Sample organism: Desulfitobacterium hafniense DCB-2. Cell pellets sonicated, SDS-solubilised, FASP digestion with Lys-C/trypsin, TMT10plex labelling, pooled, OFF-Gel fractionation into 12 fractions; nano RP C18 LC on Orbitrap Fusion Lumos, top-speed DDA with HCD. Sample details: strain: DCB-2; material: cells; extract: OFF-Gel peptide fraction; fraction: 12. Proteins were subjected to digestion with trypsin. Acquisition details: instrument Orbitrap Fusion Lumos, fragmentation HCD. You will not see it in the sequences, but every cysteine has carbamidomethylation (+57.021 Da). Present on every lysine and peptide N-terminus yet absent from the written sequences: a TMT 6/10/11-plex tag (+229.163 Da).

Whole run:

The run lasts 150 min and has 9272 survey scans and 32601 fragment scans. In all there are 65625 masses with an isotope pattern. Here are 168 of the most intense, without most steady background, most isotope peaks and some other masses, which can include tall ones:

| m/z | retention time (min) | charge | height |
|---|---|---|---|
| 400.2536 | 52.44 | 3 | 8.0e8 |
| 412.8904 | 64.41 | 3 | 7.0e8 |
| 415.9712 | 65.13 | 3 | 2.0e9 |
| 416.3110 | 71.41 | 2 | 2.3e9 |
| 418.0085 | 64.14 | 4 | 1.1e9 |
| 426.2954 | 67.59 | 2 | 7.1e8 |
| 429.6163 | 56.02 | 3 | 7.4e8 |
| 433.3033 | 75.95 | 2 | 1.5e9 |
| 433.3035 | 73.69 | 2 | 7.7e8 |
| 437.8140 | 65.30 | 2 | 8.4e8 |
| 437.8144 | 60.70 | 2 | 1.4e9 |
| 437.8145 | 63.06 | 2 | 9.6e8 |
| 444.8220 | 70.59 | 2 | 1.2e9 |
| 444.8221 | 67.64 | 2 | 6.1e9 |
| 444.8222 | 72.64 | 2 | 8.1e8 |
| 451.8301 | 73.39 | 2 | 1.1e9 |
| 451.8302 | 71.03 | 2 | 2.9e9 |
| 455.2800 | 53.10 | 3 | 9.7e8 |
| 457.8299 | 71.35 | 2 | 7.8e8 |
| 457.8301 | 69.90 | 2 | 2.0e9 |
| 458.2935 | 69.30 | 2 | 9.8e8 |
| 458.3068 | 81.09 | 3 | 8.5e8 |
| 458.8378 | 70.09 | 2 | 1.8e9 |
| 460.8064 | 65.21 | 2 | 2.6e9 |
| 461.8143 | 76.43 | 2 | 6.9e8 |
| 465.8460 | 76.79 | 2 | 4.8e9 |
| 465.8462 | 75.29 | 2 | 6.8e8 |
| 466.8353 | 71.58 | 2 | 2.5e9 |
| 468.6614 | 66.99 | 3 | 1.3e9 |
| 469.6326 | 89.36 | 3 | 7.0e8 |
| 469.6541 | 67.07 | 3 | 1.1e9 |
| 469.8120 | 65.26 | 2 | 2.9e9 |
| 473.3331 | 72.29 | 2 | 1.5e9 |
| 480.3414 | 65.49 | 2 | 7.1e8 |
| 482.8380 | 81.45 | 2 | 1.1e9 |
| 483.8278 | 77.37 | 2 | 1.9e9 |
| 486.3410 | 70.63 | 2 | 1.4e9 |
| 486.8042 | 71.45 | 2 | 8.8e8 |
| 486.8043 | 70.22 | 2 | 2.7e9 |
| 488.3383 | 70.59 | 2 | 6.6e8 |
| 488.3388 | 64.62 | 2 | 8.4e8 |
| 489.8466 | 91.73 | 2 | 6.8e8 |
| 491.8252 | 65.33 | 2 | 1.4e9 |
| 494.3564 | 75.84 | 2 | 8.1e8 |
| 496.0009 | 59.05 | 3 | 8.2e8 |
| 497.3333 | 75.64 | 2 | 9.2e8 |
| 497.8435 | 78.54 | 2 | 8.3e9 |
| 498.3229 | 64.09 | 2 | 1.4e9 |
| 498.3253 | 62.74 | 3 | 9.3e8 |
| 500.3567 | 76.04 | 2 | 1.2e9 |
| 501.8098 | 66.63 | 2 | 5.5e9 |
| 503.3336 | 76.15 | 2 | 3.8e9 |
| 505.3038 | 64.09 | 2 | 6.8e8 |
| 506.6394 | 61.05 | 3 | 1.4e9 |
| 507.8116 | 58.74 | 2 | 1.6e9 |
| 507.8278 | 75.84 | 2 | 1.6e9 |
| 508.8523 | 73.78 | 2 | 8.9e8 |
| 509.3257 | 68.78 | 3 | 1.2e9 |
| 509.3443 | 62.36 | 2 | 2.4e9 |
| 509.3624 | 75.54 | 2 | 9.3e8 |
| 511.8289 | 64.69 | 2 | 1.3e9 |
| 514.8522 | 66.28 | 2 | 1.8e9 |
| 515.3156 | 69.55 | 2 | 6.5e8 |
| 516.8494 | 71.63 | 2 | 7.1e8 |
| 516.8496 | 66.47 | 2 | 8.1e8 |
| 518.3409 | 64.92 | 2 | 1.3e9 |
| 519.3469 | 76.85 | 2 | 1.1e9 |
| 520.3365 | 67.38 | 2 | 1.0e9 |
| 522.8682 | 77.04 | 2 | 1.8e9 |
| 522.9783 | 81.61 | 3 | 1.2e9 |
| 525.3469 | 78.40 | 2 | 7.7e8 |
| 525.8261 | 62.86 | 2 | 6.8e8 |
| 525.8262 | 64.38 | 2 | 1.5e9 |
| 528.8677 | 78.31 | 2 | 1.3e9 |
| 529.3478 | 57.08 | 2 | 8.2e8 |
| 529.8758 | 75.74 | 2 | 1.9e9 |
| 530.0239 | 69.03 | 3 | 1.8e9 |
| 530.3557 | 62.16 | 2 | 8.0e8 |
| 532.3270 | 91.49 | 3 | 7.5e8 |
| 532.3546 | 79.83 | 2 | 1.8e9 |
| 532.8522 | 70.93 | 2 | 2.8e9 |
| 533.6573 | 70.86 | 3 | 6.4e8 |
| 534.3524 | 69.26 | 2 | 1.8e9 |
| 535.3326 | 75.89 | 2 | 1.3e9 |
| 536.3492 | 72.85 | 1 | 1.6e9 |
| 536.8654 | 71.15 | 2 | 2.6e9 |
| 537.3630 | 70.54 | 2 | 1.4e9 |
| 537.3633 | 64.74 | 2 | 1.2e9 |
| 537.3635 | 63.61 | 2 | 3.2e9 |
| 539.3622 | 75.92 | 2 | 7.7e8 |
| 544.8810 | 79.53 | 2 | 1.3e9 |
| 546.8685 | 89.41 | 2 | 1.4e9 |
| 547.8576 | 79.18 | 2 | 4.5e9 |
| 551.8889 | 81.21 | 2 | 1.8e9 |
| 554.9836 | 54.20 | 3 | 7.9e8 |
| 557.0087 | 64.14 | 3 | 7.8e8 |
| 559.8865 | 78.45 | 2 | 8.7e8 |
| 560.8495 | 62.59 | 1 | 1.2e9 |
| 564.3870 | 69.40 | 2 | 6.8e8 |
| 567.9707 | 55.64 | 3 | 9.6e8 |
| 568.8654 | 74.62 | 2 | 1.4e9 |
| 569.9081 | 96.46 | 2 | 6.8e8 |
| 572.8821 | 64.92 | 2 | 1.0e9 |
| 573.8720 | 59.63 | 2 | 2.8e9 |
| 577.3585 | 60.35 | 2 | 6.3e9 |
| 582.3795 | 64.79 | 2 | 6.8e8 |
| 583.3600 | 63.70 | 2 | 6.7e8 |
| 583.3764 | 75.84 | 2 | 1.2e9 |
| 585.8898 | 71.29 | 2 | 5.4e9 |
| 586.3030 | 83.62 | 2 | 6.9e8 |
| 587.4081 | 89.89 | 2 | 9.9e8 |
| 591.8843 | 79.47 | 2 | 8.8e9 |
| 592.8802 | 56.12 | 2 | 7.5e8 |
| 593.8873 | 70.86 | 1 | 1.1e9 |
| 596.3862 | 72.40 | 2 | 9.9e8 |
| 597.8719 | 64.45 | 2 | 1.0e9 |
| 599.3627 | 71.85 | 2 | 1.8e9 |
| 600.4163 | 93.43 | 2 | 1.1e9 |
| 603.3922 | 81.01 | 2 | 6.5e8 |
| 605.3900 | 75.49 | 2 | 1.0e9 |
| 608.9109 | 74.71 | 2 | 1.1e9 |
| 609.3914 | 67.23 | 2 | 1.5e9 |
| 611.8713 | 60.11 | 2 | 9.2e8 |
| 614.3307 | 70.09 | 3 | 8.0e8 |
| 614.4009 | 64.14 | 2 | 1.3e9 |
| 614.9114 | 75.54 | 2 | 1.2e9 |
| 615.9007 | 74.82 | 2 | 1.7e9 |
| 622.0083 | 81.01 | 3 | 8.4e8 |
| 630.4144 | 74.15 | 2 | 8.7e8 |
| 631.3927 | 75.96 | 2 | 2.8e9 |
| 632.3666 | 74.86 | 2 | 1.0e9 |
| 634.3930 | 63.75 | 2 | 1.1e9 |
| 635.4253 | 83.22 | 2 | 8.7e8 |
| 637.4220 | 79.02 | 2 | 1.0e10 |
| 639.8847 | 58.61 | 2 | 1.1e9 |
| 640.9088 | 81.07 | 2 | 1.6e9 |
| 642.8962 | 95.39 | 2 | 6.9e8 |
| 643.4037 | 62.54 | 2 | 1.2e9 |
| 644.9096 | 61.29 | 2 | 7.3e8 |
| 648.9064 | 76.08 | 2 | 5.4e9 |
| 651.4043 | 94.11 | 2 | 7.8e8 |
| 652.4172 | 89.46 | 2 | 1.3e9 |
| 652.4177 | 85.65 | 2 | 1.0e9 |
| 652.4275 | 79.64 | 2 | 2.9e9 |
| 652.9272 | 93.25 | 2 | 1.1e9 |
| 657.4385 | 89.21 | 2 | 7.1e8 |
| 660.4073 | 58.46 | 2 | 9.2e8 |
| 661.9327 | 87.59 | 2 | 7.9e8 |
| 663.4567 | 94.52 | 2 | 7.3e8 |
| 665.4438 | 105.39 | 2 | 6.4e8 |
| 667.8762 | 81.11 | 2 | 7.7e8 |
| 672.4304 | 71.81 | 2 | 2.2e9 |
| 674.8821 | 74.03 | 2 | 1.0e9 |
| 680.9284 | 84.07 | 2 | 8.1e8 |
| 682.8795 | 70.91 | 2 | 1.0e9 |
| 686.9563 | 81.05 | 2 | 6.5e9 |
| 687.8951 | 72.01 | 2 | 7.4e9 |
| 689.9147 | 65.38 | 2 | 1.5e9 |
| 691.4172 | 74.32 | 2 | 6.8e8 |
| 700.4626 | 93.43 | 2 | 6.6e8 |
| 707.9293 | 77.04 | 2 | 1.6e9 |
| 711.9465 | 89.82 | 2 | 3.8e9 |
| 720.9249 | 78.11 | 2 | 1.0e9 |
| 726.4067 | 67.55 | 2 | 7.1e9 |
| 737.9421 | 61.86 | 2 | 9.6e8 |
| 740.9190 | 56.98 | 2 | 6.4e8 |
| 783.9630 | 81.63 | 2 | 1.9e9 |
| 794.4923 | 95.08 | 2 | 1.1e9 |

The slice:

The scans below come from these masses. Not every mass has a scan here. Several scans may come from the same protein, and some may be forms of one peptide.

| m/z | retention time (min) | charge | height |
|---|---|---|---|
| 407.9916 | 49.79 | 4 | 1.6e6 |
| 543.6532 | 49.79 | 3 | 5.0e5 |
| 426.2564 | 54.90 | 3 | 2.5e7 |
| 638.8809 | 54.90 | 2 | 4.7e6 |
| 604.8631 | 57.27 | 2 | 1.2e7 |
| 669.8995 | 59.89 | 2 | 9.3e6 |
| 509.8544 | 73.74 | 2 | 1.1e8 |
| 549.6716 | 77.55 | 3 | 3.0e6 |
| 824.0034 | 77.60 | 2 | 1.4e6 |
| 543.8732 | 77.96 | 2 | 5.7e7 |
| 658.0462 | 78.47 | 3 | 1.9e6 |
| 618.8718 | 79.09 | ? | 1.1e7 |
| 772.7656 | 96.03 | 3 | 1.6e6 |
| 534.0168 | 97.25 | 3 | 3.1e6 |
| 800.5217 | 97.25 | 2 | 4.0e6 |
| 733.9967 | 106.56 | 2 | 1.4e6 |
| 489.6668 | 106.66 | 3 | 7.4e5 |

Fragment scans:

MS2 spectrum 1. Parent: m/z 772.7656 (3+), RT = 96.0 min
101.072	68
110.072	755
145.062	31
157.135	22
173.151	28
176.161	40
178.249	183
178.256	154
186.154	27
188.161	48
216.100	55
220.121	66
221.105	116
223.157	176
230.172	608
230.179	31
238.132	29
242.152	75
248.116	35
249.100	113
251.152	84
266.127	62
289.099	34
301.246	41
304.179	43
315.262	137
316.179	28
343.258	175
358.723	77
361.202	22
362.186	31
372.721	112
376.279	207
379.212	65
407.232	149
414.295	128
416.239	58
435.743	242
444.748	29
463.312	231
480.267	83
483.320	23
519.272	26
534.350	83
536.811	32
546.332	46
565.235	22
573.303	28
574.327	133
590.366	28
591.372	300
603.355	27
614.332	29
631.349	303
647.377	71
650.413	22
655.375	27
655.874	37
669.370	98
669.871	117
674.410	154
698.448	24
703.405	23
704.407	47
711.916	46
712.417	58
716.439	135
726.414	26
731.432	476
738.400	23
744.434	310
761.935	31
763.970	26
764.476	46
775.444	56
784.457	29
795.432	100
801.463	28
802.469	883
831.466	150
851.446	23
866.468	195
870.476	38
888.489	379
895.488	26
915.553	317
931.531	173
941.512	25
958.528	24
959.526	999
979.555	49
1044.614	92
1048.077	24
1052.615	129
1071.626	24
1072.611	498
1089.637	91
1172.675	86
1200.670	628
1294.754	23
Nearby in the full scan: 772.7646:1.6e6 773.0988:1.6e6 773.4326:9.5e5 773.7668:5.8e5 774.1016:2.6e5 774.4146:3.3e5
First choice: IACGISGAIQHLAGM[+15.9949]GSAK
Assignment confidence: firm
Next best: n/a
Protein: Electron transfer flavoprotein alpha/beta-subunit (Dhaf_4534, B8FWN7)
Annotated peaks: Imm-Q at 101.07, Imm-H at 110.07, SG internal at 145.06, SGA internal at 216.10, HL-CO internal at 223.16, intact tag at 230.17, QH-CO internal at 238.13, IQ internal at 242.15, HL internal at 251.15, QH internal at 266.13, ACG internal at 289.10, a1 at 315.26, b1 at 343.26, y1 at 376.28, IQH internal at 379.21, b2 at 414.30, y3 at 534.35, a3 at 546.33, b3 at 574.33, y4 at 591.37, a4 at 603.36, y10-NH3^2+ at 614.33, b4 at 631.35, b11^2+ at 669.37, b11^2+ isotope at 669.87, y5-CH4SO at 674.41, a5 at 716.44, y6-CH4SO at 731.43, b5 at 744.43, y6 at 795.43, y7-CH4SO at 802.47, b6 at 831.47, y7 at 866.47, b7-H2O at 870.48, b7 at 888.49, y8-CH4SO at 915.55, a8 at 931.53, b8-H2O at 941.51, b8 at 959.53, y8 at 979.56, a9 at 1044.61, y9-CH4SO at 1052.62, b9 at 1072.61, a10 at 1172.68, b10 at 1200.67

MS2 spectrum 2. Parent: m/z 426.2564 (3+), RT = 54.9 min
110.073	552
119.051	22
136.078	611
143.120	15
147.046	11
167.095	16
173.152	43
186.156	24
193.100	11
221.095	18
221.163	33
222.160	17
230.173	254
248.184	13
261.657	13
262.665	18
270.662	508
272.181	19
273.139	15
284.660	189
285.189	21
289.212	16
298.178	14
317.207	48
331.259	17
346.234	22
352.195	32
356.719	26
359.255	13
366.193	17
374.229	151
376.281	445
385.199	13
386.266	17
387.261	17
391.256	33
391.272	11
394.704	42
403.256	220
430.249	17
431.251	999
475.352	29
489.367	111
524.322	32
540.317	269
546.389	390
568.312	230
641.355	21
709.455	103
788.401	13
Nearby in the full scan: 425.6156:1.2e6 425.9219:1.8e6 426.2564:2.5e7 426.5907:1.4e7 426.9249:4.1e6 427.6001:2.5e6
First choice: SGGHYGIK
Assignment confidence: firm
Next best: n/a
Protein: Stage IV sporulation protein A (Dhaf_3378, B8G2P6)
Annotated peaks: Imm-H at 110.07, Imm-Y at 136.08, YG-CO internal at 193.10, YG internal at 221.10, intact tag at 230.17, b4^2+ at 284.66, a1 at 289.21, b1 at 317.21, a2 at 346.23, y1-NH3 at 359.26, b5^2+ at 366.19, b2 at 374.23, y1 at 376.28, b6^2+ at 394.70, a3 at 403.26, b3 at 431.25, y2 at 489.37, a4 at 540.32, y3 at 546.39, b4 at 568.31, y4 at 709.46, b6 at 788.40

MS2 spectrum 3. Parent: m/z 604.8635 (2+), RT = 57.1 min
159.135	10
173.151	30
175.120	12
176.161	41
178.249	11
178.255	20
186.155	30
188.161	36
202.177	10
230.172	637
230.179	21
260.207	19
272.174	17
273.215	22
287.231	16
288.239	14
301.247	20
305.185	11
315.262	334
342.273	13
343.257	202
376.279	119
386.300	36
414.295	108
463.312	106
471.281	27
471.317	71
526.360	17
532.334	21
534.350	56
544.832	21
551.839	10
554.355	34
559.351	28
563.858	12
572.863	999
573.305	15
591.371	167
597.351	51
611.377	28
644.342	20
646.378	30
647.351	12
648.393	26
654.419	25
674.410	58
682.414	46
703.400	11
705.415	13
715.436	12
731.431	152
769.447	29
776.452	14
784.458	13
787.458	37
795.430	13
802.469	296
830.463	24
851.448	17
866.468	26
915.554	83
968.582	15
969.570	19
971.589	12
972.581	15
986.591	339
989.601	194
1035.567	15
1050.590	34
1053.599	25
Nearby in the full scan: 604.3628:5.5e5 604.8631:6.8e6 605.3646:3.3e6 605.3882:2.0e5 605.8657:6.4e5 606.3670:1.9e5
Against scan 1, this peptide measures about 1107.56 Da lighter. The peaks in common include scan 1's b1, b2, y1, y3, y4, y6 and y7.
First choice: LAGM[+15.9949]GSAK
Assignment confidence: firm
Next best: n/a
Protein: Electron transfer flavoprotein alpha/beta-subunit (Dhaf_4534, B8FWN7)
Annotated peaks: intact tag at 230.17, a1 at 315.26, b1 at 343.26, y1 at 376.28, a2 at 386.30, b2 at 414.30, b3 at 471.32, y3 at 534.35, b4-CH4SO at 554.36, p-CH4SO^2+ at 572.86, y4 at 591.37, b5-CH4SO at 611.38, y5-CH4SO at 674.41, y6-CH4SO at 731.43, b7-CH4SO at 769.45, y6 at 795.43, y7-CH4SO at 802.47, y7 at 866.47

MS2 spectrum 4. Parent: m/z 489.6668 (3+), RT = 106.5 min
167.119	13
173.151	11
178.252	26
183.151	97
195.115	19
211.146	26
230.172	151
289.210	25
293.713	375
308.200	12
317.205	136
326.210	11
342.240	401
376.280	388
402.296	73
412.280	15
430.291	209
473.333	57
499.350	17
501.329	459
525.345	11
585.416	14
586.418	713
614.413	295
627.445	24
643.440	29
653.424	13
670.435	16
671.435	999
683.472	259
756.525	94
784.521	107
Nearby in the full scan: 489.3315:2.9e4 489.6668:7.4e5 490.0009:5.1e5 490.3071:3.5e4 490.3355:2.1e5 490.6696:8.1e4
First choice: SIALGIPPLK
Assignment confidence: tentative
Next best: SIALGLPPLK, tentative
Protein: Adenine deaminase (ade, B8FPU4)
Annotated peaks (best match): PP-CO internal at 167.12, IP-CO internal at 183.15, PP internal at 195.12, IP internal at 211.15, intact tag at 230.17, a1 at 289.21, y3^2+ at 293.71, IPP internal at 308.20, b1 at 317.21, y4^2+ at 342.24, y1 at 376.28, a2 at 402.30, b2-H2O at 412.28, b2 at 430.29, a3 at 473.33, b3 at 501.33, y3 at 586.42, b4 at 614.41, a5 at 643.44, b5-H2O at 653.42, b5 at 671.44, y4 at 683.47, a6 at 756.53, b6 at 784.52

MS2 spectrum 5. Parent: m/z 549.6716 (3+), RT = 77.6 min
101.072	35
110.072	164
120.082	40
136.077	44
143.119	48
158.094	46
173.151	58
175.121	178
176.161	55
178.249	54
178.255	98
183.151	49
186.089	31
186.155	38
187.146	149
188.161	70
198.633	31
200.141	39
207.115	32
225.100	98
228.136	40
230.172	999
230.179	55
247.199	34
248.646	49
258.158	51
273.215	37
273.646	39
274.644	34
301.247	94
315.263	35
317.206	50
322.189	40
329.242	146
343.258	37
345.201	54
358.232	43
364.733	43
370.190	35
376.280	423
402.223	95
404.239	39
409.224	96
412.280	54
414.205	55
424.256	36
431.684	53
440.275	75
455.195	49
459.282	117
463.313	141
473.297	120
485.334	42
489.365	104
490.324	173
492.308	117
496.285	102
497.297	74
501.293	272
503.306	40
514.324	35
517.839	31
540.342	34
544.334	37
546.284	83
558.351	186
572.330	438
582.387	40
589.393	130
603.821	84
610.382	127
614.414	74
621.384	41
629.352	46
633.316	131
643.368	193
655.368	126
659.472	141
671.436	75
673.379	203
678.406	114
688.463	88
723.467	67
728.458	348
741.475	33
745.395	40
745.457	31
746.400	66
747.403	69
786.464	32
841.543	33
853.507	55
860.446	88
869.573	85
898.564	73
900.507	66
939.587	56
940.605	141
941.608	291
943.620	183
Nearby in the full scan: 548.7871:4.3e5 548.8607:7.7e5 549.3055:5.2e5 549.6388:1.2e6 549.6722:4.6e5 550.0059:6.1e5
First choice: QTVIGLGAGASSK
Assignment confidence: firm
Next best: n/a
Protein: Coproporphyrinogen dehydrogenase (Dhaf_3606, B8FQT6)
Annotated peaks: Imm-Q at 101.07, intact tag at 230.17, b1 at 358.23, y1 at 376.28, b2 at 459.28, y2 at 463.31, b3-H2O at 540.34, b3 at 558.35, y4 at 621.38, b4 at 671.44, y5 at 678.41, b5 at 728.46, b6 at 841.54, b7 at 898.56

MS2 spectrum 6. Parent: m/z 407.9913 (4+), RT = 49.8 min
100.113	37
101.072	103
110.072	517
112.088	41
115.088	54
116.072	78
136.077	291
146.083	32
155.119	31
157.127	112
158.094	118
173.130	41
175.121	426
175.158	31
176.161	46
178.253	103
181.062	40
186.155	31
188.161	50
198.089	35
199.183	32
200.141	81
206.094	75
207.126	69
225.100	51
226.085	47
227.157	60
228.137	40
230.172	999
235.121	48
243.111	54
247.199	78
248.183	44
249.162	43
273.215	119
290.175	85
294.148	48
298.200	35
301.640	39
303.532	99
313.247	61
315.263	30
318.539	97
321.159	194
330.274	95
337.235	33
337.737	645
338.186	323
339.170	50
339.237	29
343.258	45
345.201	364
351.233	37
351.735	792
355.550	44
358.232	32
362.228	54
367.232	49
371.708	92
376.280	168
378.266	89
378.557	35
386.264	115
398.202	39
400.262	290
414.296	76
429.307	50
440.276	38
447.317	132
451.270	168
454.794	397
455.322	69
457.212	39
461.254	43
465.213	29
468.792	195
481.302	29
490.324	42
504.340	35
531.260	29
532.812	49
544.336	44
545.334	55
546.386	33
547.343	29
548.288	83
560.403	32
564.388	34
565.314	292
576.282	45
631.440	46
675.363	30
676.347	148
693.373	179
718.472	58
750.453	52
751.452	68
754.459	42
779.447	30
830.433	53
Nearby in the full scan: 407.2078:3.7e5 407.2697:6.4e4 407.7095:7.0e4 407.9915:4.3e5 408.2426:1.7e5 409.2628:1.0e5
First choice: DKPHQNLYR
Assignment confidence: firm
Next best: n/a
Protein: Zinc/iron permease (Dhaf_2670, B8FW84)
Annotated peaks: Imm-Q at 101.07, Imm-H at 110.07, Imm-R-NH3 at 112.09, Imm-Y at 136.08, y1-NH3 at 158.09, y1 at 175.12, NL-CO internal at 200.14, PH-CO internal at 207.13, NL internal at 228.14, intact tag at 230.17, PH internal at 235.12, QN internal at 243.11, y2-NH3 at 321.16, y2 at 338.19, b1 at 345.20, b2^2+ at 351.74, b5^3+ at 355.55, b3^2+ at 400.26, y3 at 451.27, KP internal at 455.32, b4^2+ at 468.79, y4-NH3 at 548.29, y4 at 565.31, y5-NH3 at 676.35, y5 at 693.37, y6 at 830.43

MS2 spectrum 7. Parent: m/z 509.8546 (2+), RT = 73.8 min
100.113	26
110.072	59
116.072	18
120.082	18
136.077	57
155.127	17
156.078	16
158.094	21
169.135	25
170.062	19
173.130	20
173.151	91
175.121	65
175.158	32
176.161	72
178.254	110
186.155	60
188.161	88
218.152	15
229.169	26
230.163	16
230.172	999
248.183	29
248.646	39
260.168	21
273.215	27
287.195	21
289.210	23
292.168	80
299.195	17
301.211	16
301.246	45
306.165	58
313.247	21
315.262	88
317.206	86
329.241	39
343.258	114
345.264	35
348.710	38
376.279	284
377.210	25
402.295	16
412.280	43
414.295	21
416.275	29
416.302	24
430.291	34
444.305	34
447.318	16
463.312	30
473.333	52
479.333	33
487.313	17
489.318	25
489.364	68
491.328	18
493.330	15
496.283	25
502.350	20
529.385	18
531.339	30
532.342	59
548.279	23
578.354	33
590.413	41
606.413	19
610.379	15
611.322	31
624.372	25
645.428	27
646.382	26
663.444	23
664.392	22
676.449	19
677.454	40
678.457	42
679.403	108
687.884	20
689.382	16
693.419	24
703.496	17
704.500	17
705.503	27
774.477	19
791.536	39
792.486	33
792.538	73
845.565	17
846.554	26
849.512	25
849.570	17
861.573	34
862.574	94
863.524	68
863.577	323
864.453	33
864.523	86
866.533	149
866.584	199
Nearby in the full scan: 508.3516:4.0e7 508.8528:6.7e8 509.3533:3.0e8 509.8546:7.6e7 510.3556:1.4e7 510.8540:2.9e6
First choice: no confident match

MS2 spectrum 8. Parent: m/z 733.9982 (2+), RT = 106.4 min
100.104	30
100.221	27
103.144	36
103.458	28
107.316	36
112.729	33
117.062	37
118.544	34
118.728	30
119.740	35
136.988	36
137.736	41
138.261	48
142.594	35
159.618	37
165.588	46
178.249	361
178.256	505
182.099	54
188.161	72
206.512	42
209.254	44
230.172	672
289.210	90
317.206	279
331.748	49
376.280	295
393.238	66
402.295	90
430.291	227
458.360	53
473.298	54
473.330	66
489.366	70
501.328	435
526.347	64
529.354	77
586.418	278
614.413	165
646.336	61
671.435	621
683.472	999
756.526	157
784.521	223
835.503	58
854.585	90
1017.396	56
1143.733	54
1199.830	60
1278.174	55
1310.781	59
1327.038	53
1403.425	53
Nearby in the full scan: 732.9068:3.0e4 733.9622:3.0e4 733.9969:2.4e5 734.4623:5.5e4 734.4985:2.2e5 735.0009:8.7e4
First choice: SIALGIPPLK
Assignment confidence: tentative
Next best: SIALGLPPLK, tentative
Protein: Adenine deaminase (ade, B8FPU4)
Annotated peaks (best match): intact tag at 230.17, a1 at 289.21, b1 at 317.21, y1 at 376.28, a2 at 402.30, b2 at 430.29, a3 at 473.33, y2 at 489.37, b3 at 501.33, y3 at 586.42, b4 at 614.41, b5 at 671.44, y4 at 683.47, a6 at 756.53, b6 at 784.52

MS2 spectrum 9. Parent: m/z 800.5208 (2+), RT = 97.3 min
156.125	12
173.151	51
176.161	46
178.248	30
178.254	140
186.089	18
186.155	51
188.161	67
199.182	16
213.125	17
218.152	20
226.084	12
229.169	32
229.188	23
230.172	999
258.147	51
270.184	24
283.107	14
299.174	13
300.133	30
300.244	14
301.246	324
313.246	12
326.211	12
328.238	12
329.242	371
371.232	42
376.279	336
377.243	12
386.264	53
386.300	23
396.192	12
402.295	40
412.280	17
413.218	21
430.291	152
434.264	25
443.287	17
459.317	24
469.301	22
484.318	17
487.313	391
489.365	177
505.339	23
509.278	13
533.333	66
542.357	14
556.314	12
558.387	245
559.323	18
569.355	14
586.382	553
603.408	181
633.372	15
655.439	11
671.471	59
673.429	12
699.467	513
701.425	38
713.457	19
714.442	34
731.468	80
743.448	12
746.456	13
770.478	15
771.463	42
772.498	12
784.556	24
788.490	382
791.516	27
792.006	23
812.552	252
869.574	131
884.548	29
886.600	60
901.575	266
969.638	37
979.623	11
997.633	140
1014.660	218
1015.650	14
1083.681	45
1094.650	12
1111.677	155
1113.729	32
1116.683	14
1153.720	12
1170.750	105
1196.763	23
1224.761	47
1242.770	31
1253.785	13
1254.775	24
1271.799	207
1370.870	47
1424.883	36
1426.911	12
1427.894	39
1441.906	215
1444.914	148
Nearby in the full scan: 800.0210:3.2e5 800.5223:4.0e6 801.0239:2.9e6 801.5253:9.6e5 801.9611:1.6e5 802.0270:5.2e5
First choice: VTGVLLGQNLK
Assignment confidence: firm
Next best: n/a
Protein: Electron transfer flavoprotein alpha/beta-subunit (Dhaf_4534, B8FWN7)
Annotated peaks: GQ internal at 186.09, intact tag at 230.17, TGV internal at 258.15, GVL internal at 270.18, LGQ internal at 299.17, GQN internal at 300.13, a1 at 301.25, b1 at 329.24, TGVL internal at 371.23, y1 at 376.28, a2 at 402.30, b2-H2O at 412.28, LGQN internal at 413.22, b2 at 430.29, a3 at 459.32, b3-H2O at 469.30, b3 at 487.31, y2 at 489.37, a4 at 558.39, b4 at 586.38, y3 at 603.41, a5 at 671.47, b5 at 699.47, y4-H2O at 713.46, y4-NH3 at 714.44, y4 at 731.47, y5-NH3 at 771.46, a6 at 784.56, y5 at 788.49, p-H2O^2+ at 791.52, p-NH3^2+ at 792.01, b6 at 812.55, b7 at 869.57, y6-NH3 at 884.55, y6 at 901.58, a8 at 969.64, b8-H2O at 979.62, b8 at 997.63, y7 at 1014.66, a9 at 1083.68, b9-NH3 at 1094.65, b9 at 1111.68, y8 at 1113.73, y9-NH3 at 1153.72, y9 at 1170.75, a10 at 1196.76, b10 at 1224.76, y10-H2O at 1253.79, y10-NH3 at 1254.78, y10 at 1271.80

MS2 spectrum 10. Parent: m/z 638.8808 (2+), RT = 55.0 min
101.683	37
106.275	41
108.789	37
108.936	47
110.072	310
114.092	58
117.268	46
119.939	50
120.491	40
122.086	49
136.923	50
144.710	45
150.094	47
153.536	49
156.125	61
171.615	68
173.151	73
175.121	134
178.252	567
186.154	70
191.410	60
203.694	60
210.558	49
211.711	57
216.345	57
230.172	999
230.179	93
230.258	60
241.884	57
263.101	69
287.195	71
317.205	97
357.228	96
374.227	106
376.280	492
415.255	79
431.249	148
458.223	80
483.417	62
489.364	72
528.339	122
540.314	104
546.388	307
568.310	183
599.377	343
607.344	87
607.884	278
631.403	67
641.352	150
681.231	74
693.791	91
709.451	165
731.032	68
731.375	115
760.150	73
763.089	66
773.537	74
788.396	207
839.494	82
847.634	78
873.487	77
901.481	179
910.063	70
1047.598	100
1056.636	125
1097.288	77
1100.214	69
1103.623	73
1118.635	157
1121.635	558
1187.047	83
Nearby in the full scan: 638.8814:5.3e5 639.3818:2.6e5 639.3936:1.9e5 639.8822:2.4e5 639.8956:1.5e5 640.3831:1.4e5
Same neutral mass as scan 2, at another charge and at about the same time. The peaks in common include scan 2's b2, b3, b4, b6, y1, y2, y3 and y4.
First choice: SGGHYGIK
Assignment confidence: firm
Next best: n/a
Protein: Stage IV sporulation protein A (Dhaf_3378, B8G2P6)
Annotated peaks: Imm-H at 110.07, intact tag at 230.17, b1 at 317.21, b2 at 374.23, y1 at 376.28, b3 at 431.25, y2 at 489.36, a4 at 540.31, y3 at 546.39, b4 at 568.31, y4 at 709.45, b5 at 731.38, b6 at 788.40, a7 at 873.49, b7 at 901.48

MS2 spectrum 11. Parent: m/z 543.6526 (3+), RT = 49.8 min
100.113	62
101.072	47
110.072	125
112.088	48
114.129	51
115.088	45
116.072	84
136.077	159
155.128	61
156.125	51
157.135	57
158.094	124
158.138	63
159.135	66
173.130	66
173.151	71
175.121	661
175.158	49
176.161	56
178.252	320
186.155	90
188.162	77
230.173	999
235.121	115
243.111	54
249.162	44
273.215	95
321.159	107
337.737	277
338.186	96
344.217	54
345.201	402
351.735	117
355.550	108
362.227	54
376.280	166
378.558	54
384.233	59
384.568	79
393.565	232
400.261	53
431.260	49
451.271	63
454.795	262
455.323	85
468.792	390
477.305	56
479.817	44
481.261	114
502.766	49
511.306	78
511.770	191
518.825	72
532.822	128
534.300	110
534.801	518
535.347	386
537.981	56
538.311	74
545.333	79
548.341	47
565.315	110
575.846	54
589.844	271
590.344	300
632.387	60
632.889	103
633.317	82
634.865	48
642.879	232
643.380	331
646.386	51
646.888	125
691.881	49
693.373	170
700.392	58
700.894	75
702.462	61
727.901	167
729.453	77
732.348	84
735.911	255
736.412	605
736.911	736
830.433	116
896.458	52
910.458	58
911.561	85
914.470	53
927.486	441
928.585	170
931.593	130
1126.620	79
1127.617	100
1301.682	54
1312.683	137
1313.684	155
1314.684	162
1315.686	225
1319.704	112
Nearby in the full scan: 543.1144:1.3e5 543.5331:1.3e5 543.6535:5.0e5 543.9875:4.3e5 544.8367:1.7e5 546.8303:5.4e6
Same neutral mass as scan 6, at another charge and at about the same time. The peaks in common include that scan's b3^2+, b4^2+, y1, y2, y3, y4, y5 and y6.
First choice: DKPHQNLYR
Assignment confidence: firm
Next best: n/a
Protein: Zinc/iron permease (Dhaf_2670, B8FW84)
Annotated peaks: Imm-Q at 101.07, Imm-H at 110.07, Imm-R-NH3 at 112.09, Imm-Y at 136.08, y1-NH3 at 158.09, y1 at 175.12, intact tag at 230.17, y2-NH3 at 321.16, y2 at 338.19, b1 at 345.20, b2^2+ at 351.74, b3^2+ at 400.26, y3 at 451.27, b4^2+ at 468.79, b5^2+ at 532.82, p-NH3^3+ at 537.98, p-NH3^3+ isotope at 538.31, y4 at 565.32, b6^2+ at 589.84, b6^2+ isotope at 590.34, y8^2+ at 642.88, y8^2+ isotope at 643.38, b7^2+ at 646.39, y5 at 693.37, b2 at 702.46, y6 at 830.43, y7-NH3 at 910.46, y7 at 927.49

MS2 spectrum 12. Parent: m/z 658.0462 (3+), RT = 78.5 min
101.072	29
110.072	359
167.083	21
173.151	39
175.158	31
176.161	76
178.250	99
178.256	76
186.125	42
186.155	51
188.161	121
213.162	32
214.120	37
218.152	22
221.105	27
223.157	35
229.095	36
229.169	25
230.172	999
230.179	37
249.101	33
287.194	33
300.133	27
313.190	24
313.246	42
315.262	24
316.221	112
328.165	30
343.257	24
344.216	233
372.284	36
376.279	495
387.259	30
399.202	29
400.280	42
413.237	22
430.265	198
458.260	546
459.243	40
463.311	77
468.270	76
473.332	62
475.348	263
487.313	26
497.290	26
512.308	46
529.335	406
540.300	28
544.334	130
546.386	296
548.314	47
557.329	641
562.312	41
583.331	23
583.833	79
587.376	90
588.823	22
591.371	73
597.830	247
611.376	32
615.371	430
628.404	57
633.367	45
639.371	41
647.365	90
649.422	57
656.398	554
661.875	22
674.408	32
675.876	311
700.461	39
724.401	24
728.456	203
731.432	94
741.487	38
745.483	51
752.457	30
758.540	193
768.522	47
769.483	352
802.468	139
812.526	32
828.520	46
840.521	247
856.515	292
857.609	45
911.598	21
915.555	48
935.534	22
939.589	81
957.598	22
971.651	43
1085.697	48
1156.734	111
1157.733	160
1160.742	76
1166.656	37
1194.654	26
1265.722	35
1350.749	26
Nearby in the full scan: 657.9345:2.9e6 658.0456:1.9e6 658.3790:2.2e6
Relative to scan 1, the neutral mass is about 344.16 Da lighter. The peaks in common include scan 1's y1 and y4. Moved by the same mass: scan 1's b4 to 287.19 (b1 here), b5 to 400.28 (b2 here), b6 to 487.31 (b3 here), b7 to 544.33 (b4 here), b8 to 615.37 (b5 here).
First choice: GISGAIQHLAGM[+15.9949]GSAK
Assignment confidence: firm
Next best: n/a
Protein: Electron transfer flavoprotein alpha/beta-subunit (Dhaf_4534, B8FWN7)
Annotated peaks: Imm-Q at 101.07, Imm-H at 110.07, intact tag at 230.17, b1 at 287.19, a2 at 372.28, y1 at 376.28, b2 at 400.28, b3 at 487.31, b8^2+ at 497.29, b4 at 544.33, a5 at 587.38, y4 at 591.37, b5 at 615.37, y5-CH4SO at 674.41, a6 at 700.46, b6 at 728.46, y6-CH4SO at 731.43, y7-CH4SO at 802.47, a7 at 828.52, b7 at 856.52, y8-CH4SO at 915.56

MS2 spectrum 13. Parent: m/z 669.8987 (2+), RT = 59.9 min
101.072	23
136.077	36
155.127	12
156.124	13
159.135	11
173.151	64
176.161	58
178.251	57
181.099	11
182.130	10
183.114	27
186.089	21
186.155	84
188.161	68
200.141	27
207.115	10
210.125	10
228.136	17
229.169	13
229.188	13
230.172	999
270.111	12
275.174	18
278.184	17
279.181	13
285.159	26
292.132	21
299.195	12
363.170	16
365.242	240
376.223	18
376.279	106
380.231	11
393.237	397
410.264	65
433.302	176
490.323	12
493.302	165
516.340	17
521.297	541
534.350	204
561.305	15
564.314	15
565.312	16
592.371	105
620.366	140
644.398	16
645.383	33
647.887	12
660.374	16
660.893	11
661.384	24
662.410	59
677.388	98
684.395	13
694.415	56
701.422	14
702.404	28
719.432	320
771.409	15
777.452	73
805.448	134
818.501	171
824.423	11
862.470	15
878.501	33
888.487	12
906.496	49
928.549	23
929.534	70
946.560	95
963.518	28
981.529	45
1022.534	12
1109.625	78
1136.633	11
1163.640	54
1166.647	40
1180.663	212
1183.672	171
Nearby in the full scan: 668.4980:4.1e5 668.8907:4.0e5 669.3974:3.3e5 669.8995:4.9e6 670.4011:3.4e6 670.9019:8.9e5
First choice: YQVGQTGK
Assignment confidence: firm
Next best: n/a
Protein: Electron transfer flavoprotein alpha/beta-subunit (Dhaf_4534, B8FWN7)
Annotated peaks: Imm-Q at 101.07, Imm-Y at 136.08, GQ internal at 186.09, QV-CO internal at 200.14, QV internal at 228.14, intact tag at 230.17, QVG internal at 285.16, a1 at 365.24, y1 at 376.28, b1 at 393.24, y2 at 433.30, a2 at 493.30, y3-H2O at 516.34, b2 at 521.30, y3 at 534.35, a3 at 592.37, b3 at 620.37, y4-H2O at 644.40, y4-NH3 at 645.38, p-H2O^2+ at 660.89, p-NH3^2+ at 661.38, y4 at 662.41, b4 at 677.39, y5-H2O at 701.42, y5-NH3 at 702.40, y5 at 719.43, a5 at 777.45, b5 at 805.45, y6 at 818.50, a6 at 878.50, b6-H2O at 888.49, b6 at 906.50, y7-H2O at 928.55, y7-NH3 at 929.53, y7 at 946.56, b7 at 963.52

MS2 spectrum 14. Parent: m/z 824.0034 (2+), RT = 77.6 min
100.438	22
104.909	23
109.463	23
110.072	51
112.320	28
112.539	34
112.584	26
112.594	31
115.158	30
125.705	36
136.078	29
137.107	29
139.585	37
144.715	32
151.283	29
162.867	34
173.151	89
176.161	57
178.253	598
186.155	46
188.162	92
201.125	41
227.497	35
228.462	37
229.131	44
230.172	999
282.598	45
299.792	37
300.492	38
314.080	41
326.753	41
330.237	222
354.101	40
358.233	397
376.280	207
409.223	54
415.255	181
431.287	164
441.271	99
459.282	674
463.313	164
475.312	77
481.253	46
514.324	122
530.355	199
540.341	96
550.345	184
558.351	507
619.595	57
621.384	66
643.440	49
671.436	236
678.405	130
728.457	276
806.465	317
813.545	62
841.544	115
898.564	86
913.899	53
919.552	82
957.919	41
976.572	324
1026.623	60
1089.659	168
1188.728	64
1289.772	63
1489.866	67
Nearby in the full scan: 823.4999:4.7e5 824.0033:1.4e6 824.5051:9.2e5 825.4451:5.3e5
The same neutral mass as scan 5, at another charge and at about the same time. Shared peaks include that scan's b4, b5, b6, b7, y1, y2, y4 and y5.
First choice: QTVIGLGAGASSK
Assignment confidence: firm
Next best: n/a
Protein: Coproporphyrinogen dehydrogenase (Dhaf_3606, B8FQT6)
Annotated peaks: TV internal at 201.13, intact tag at 230.17, a1 at 330.24, b1 at 358.23, y1 at 376.28, a2 at 431.29, b2-H2O at 441.27, b2 at 459.28, y2 at 463.31, a3 at 530.36, b3-H2O at 540.34, y3 at 550.35, b3 at 558.35, y4 at 621.38, a4 at 643.44, b4 at 671.44, y5 at 678.41, b5 at 728.46, y7 at 806.47, a6 at 813.55, b6 at 841.54, b7 at 898.56, y8 at 919.55, y9 at 976.57, b9 at 1026.62, y10 at 1089.66, y11 at 1188.73, y12 at 1289.77

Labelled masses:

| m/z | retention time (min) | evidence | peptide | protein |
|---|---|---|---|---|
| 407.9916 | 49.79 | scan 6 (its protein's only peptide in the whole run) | DKPHQNLYR | Zinc/iron permease (B8FW84) (rests on one peptide) |
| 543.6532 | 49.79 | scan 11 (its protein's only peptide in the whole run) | DKPHQNLYR | Zinc/iron permease (B8FW84) (rests on one peptide) |
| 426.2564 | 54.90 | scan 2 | SGGHYGIK | Stage IV sporulation protein A (B8G2P6) |
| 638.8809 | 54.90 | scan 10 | SGGHYGIK | Stage IV sporulation protein A (B8G2P6) |
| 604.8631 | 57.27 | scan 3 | LAGM[+15.9949]GSAK | Electron transfer flavoprotein alpha/beta-subunit (B8FWN7) |
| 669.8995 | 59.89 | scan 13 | YQVGQTGK | Electron transfer flavoprotein alpha/beta-subunit (B8FWN7) |
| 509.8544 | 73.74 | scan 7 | unlabelled | - |
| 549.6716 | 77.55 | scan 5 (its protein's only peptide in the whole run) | QTVIGLGAGASSK | Coproporphyrinogen dehydrogenase (B8FQT6) (rests on one peptide) |
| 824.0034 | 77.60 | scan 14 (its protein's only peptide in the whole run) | QTVIGLGAGASSK | Coproporphyrinogen dehydrogenase (B8FQT6) (rests on one peptide) |
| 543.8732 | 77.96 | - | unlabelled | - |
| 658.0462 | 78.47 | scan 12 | GISGAIQHLAGM[+15.9949]GSAK | Electron transfer flavoprotein alpha/beta-subunit (B8FWN7) |
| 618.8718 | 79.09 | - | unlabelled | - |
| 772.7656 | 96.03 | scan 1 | IACGISGAIQHLAGM[+15.9949]GSAK | Electron transfer flavoprotein alpha/beta-subunit (B8FWN7) |
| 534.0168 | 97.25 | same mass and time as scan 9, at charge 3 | VTGVLLGQNLK | Electron transfer flavoprotein alpha/beta-subunit (B8FWN7) |
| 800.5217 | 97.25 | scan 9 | VTGVLLGQNLK | Electron transfer flavoprotein alpha/beta-subunit (B8FWN7) |
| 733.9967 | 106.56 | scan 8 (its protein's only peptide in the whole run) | SIALGIPPLK (I or L uncertain) | ade (rests on one peptide) |
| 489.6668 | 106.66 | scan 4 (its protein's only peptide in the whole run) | SIALGIPPLK (I or L uncertain) | ade (rests on one peptide) |

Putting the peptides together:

- Scans 1, 3, 9, 12 and 13: 5 peptides of Electron transfer flavoprotein alpha/beta-subunit (Dhaf_4534, B8FWN7). These scans cover residues 38-48, 254-261 and 269-287 of its 328 residues.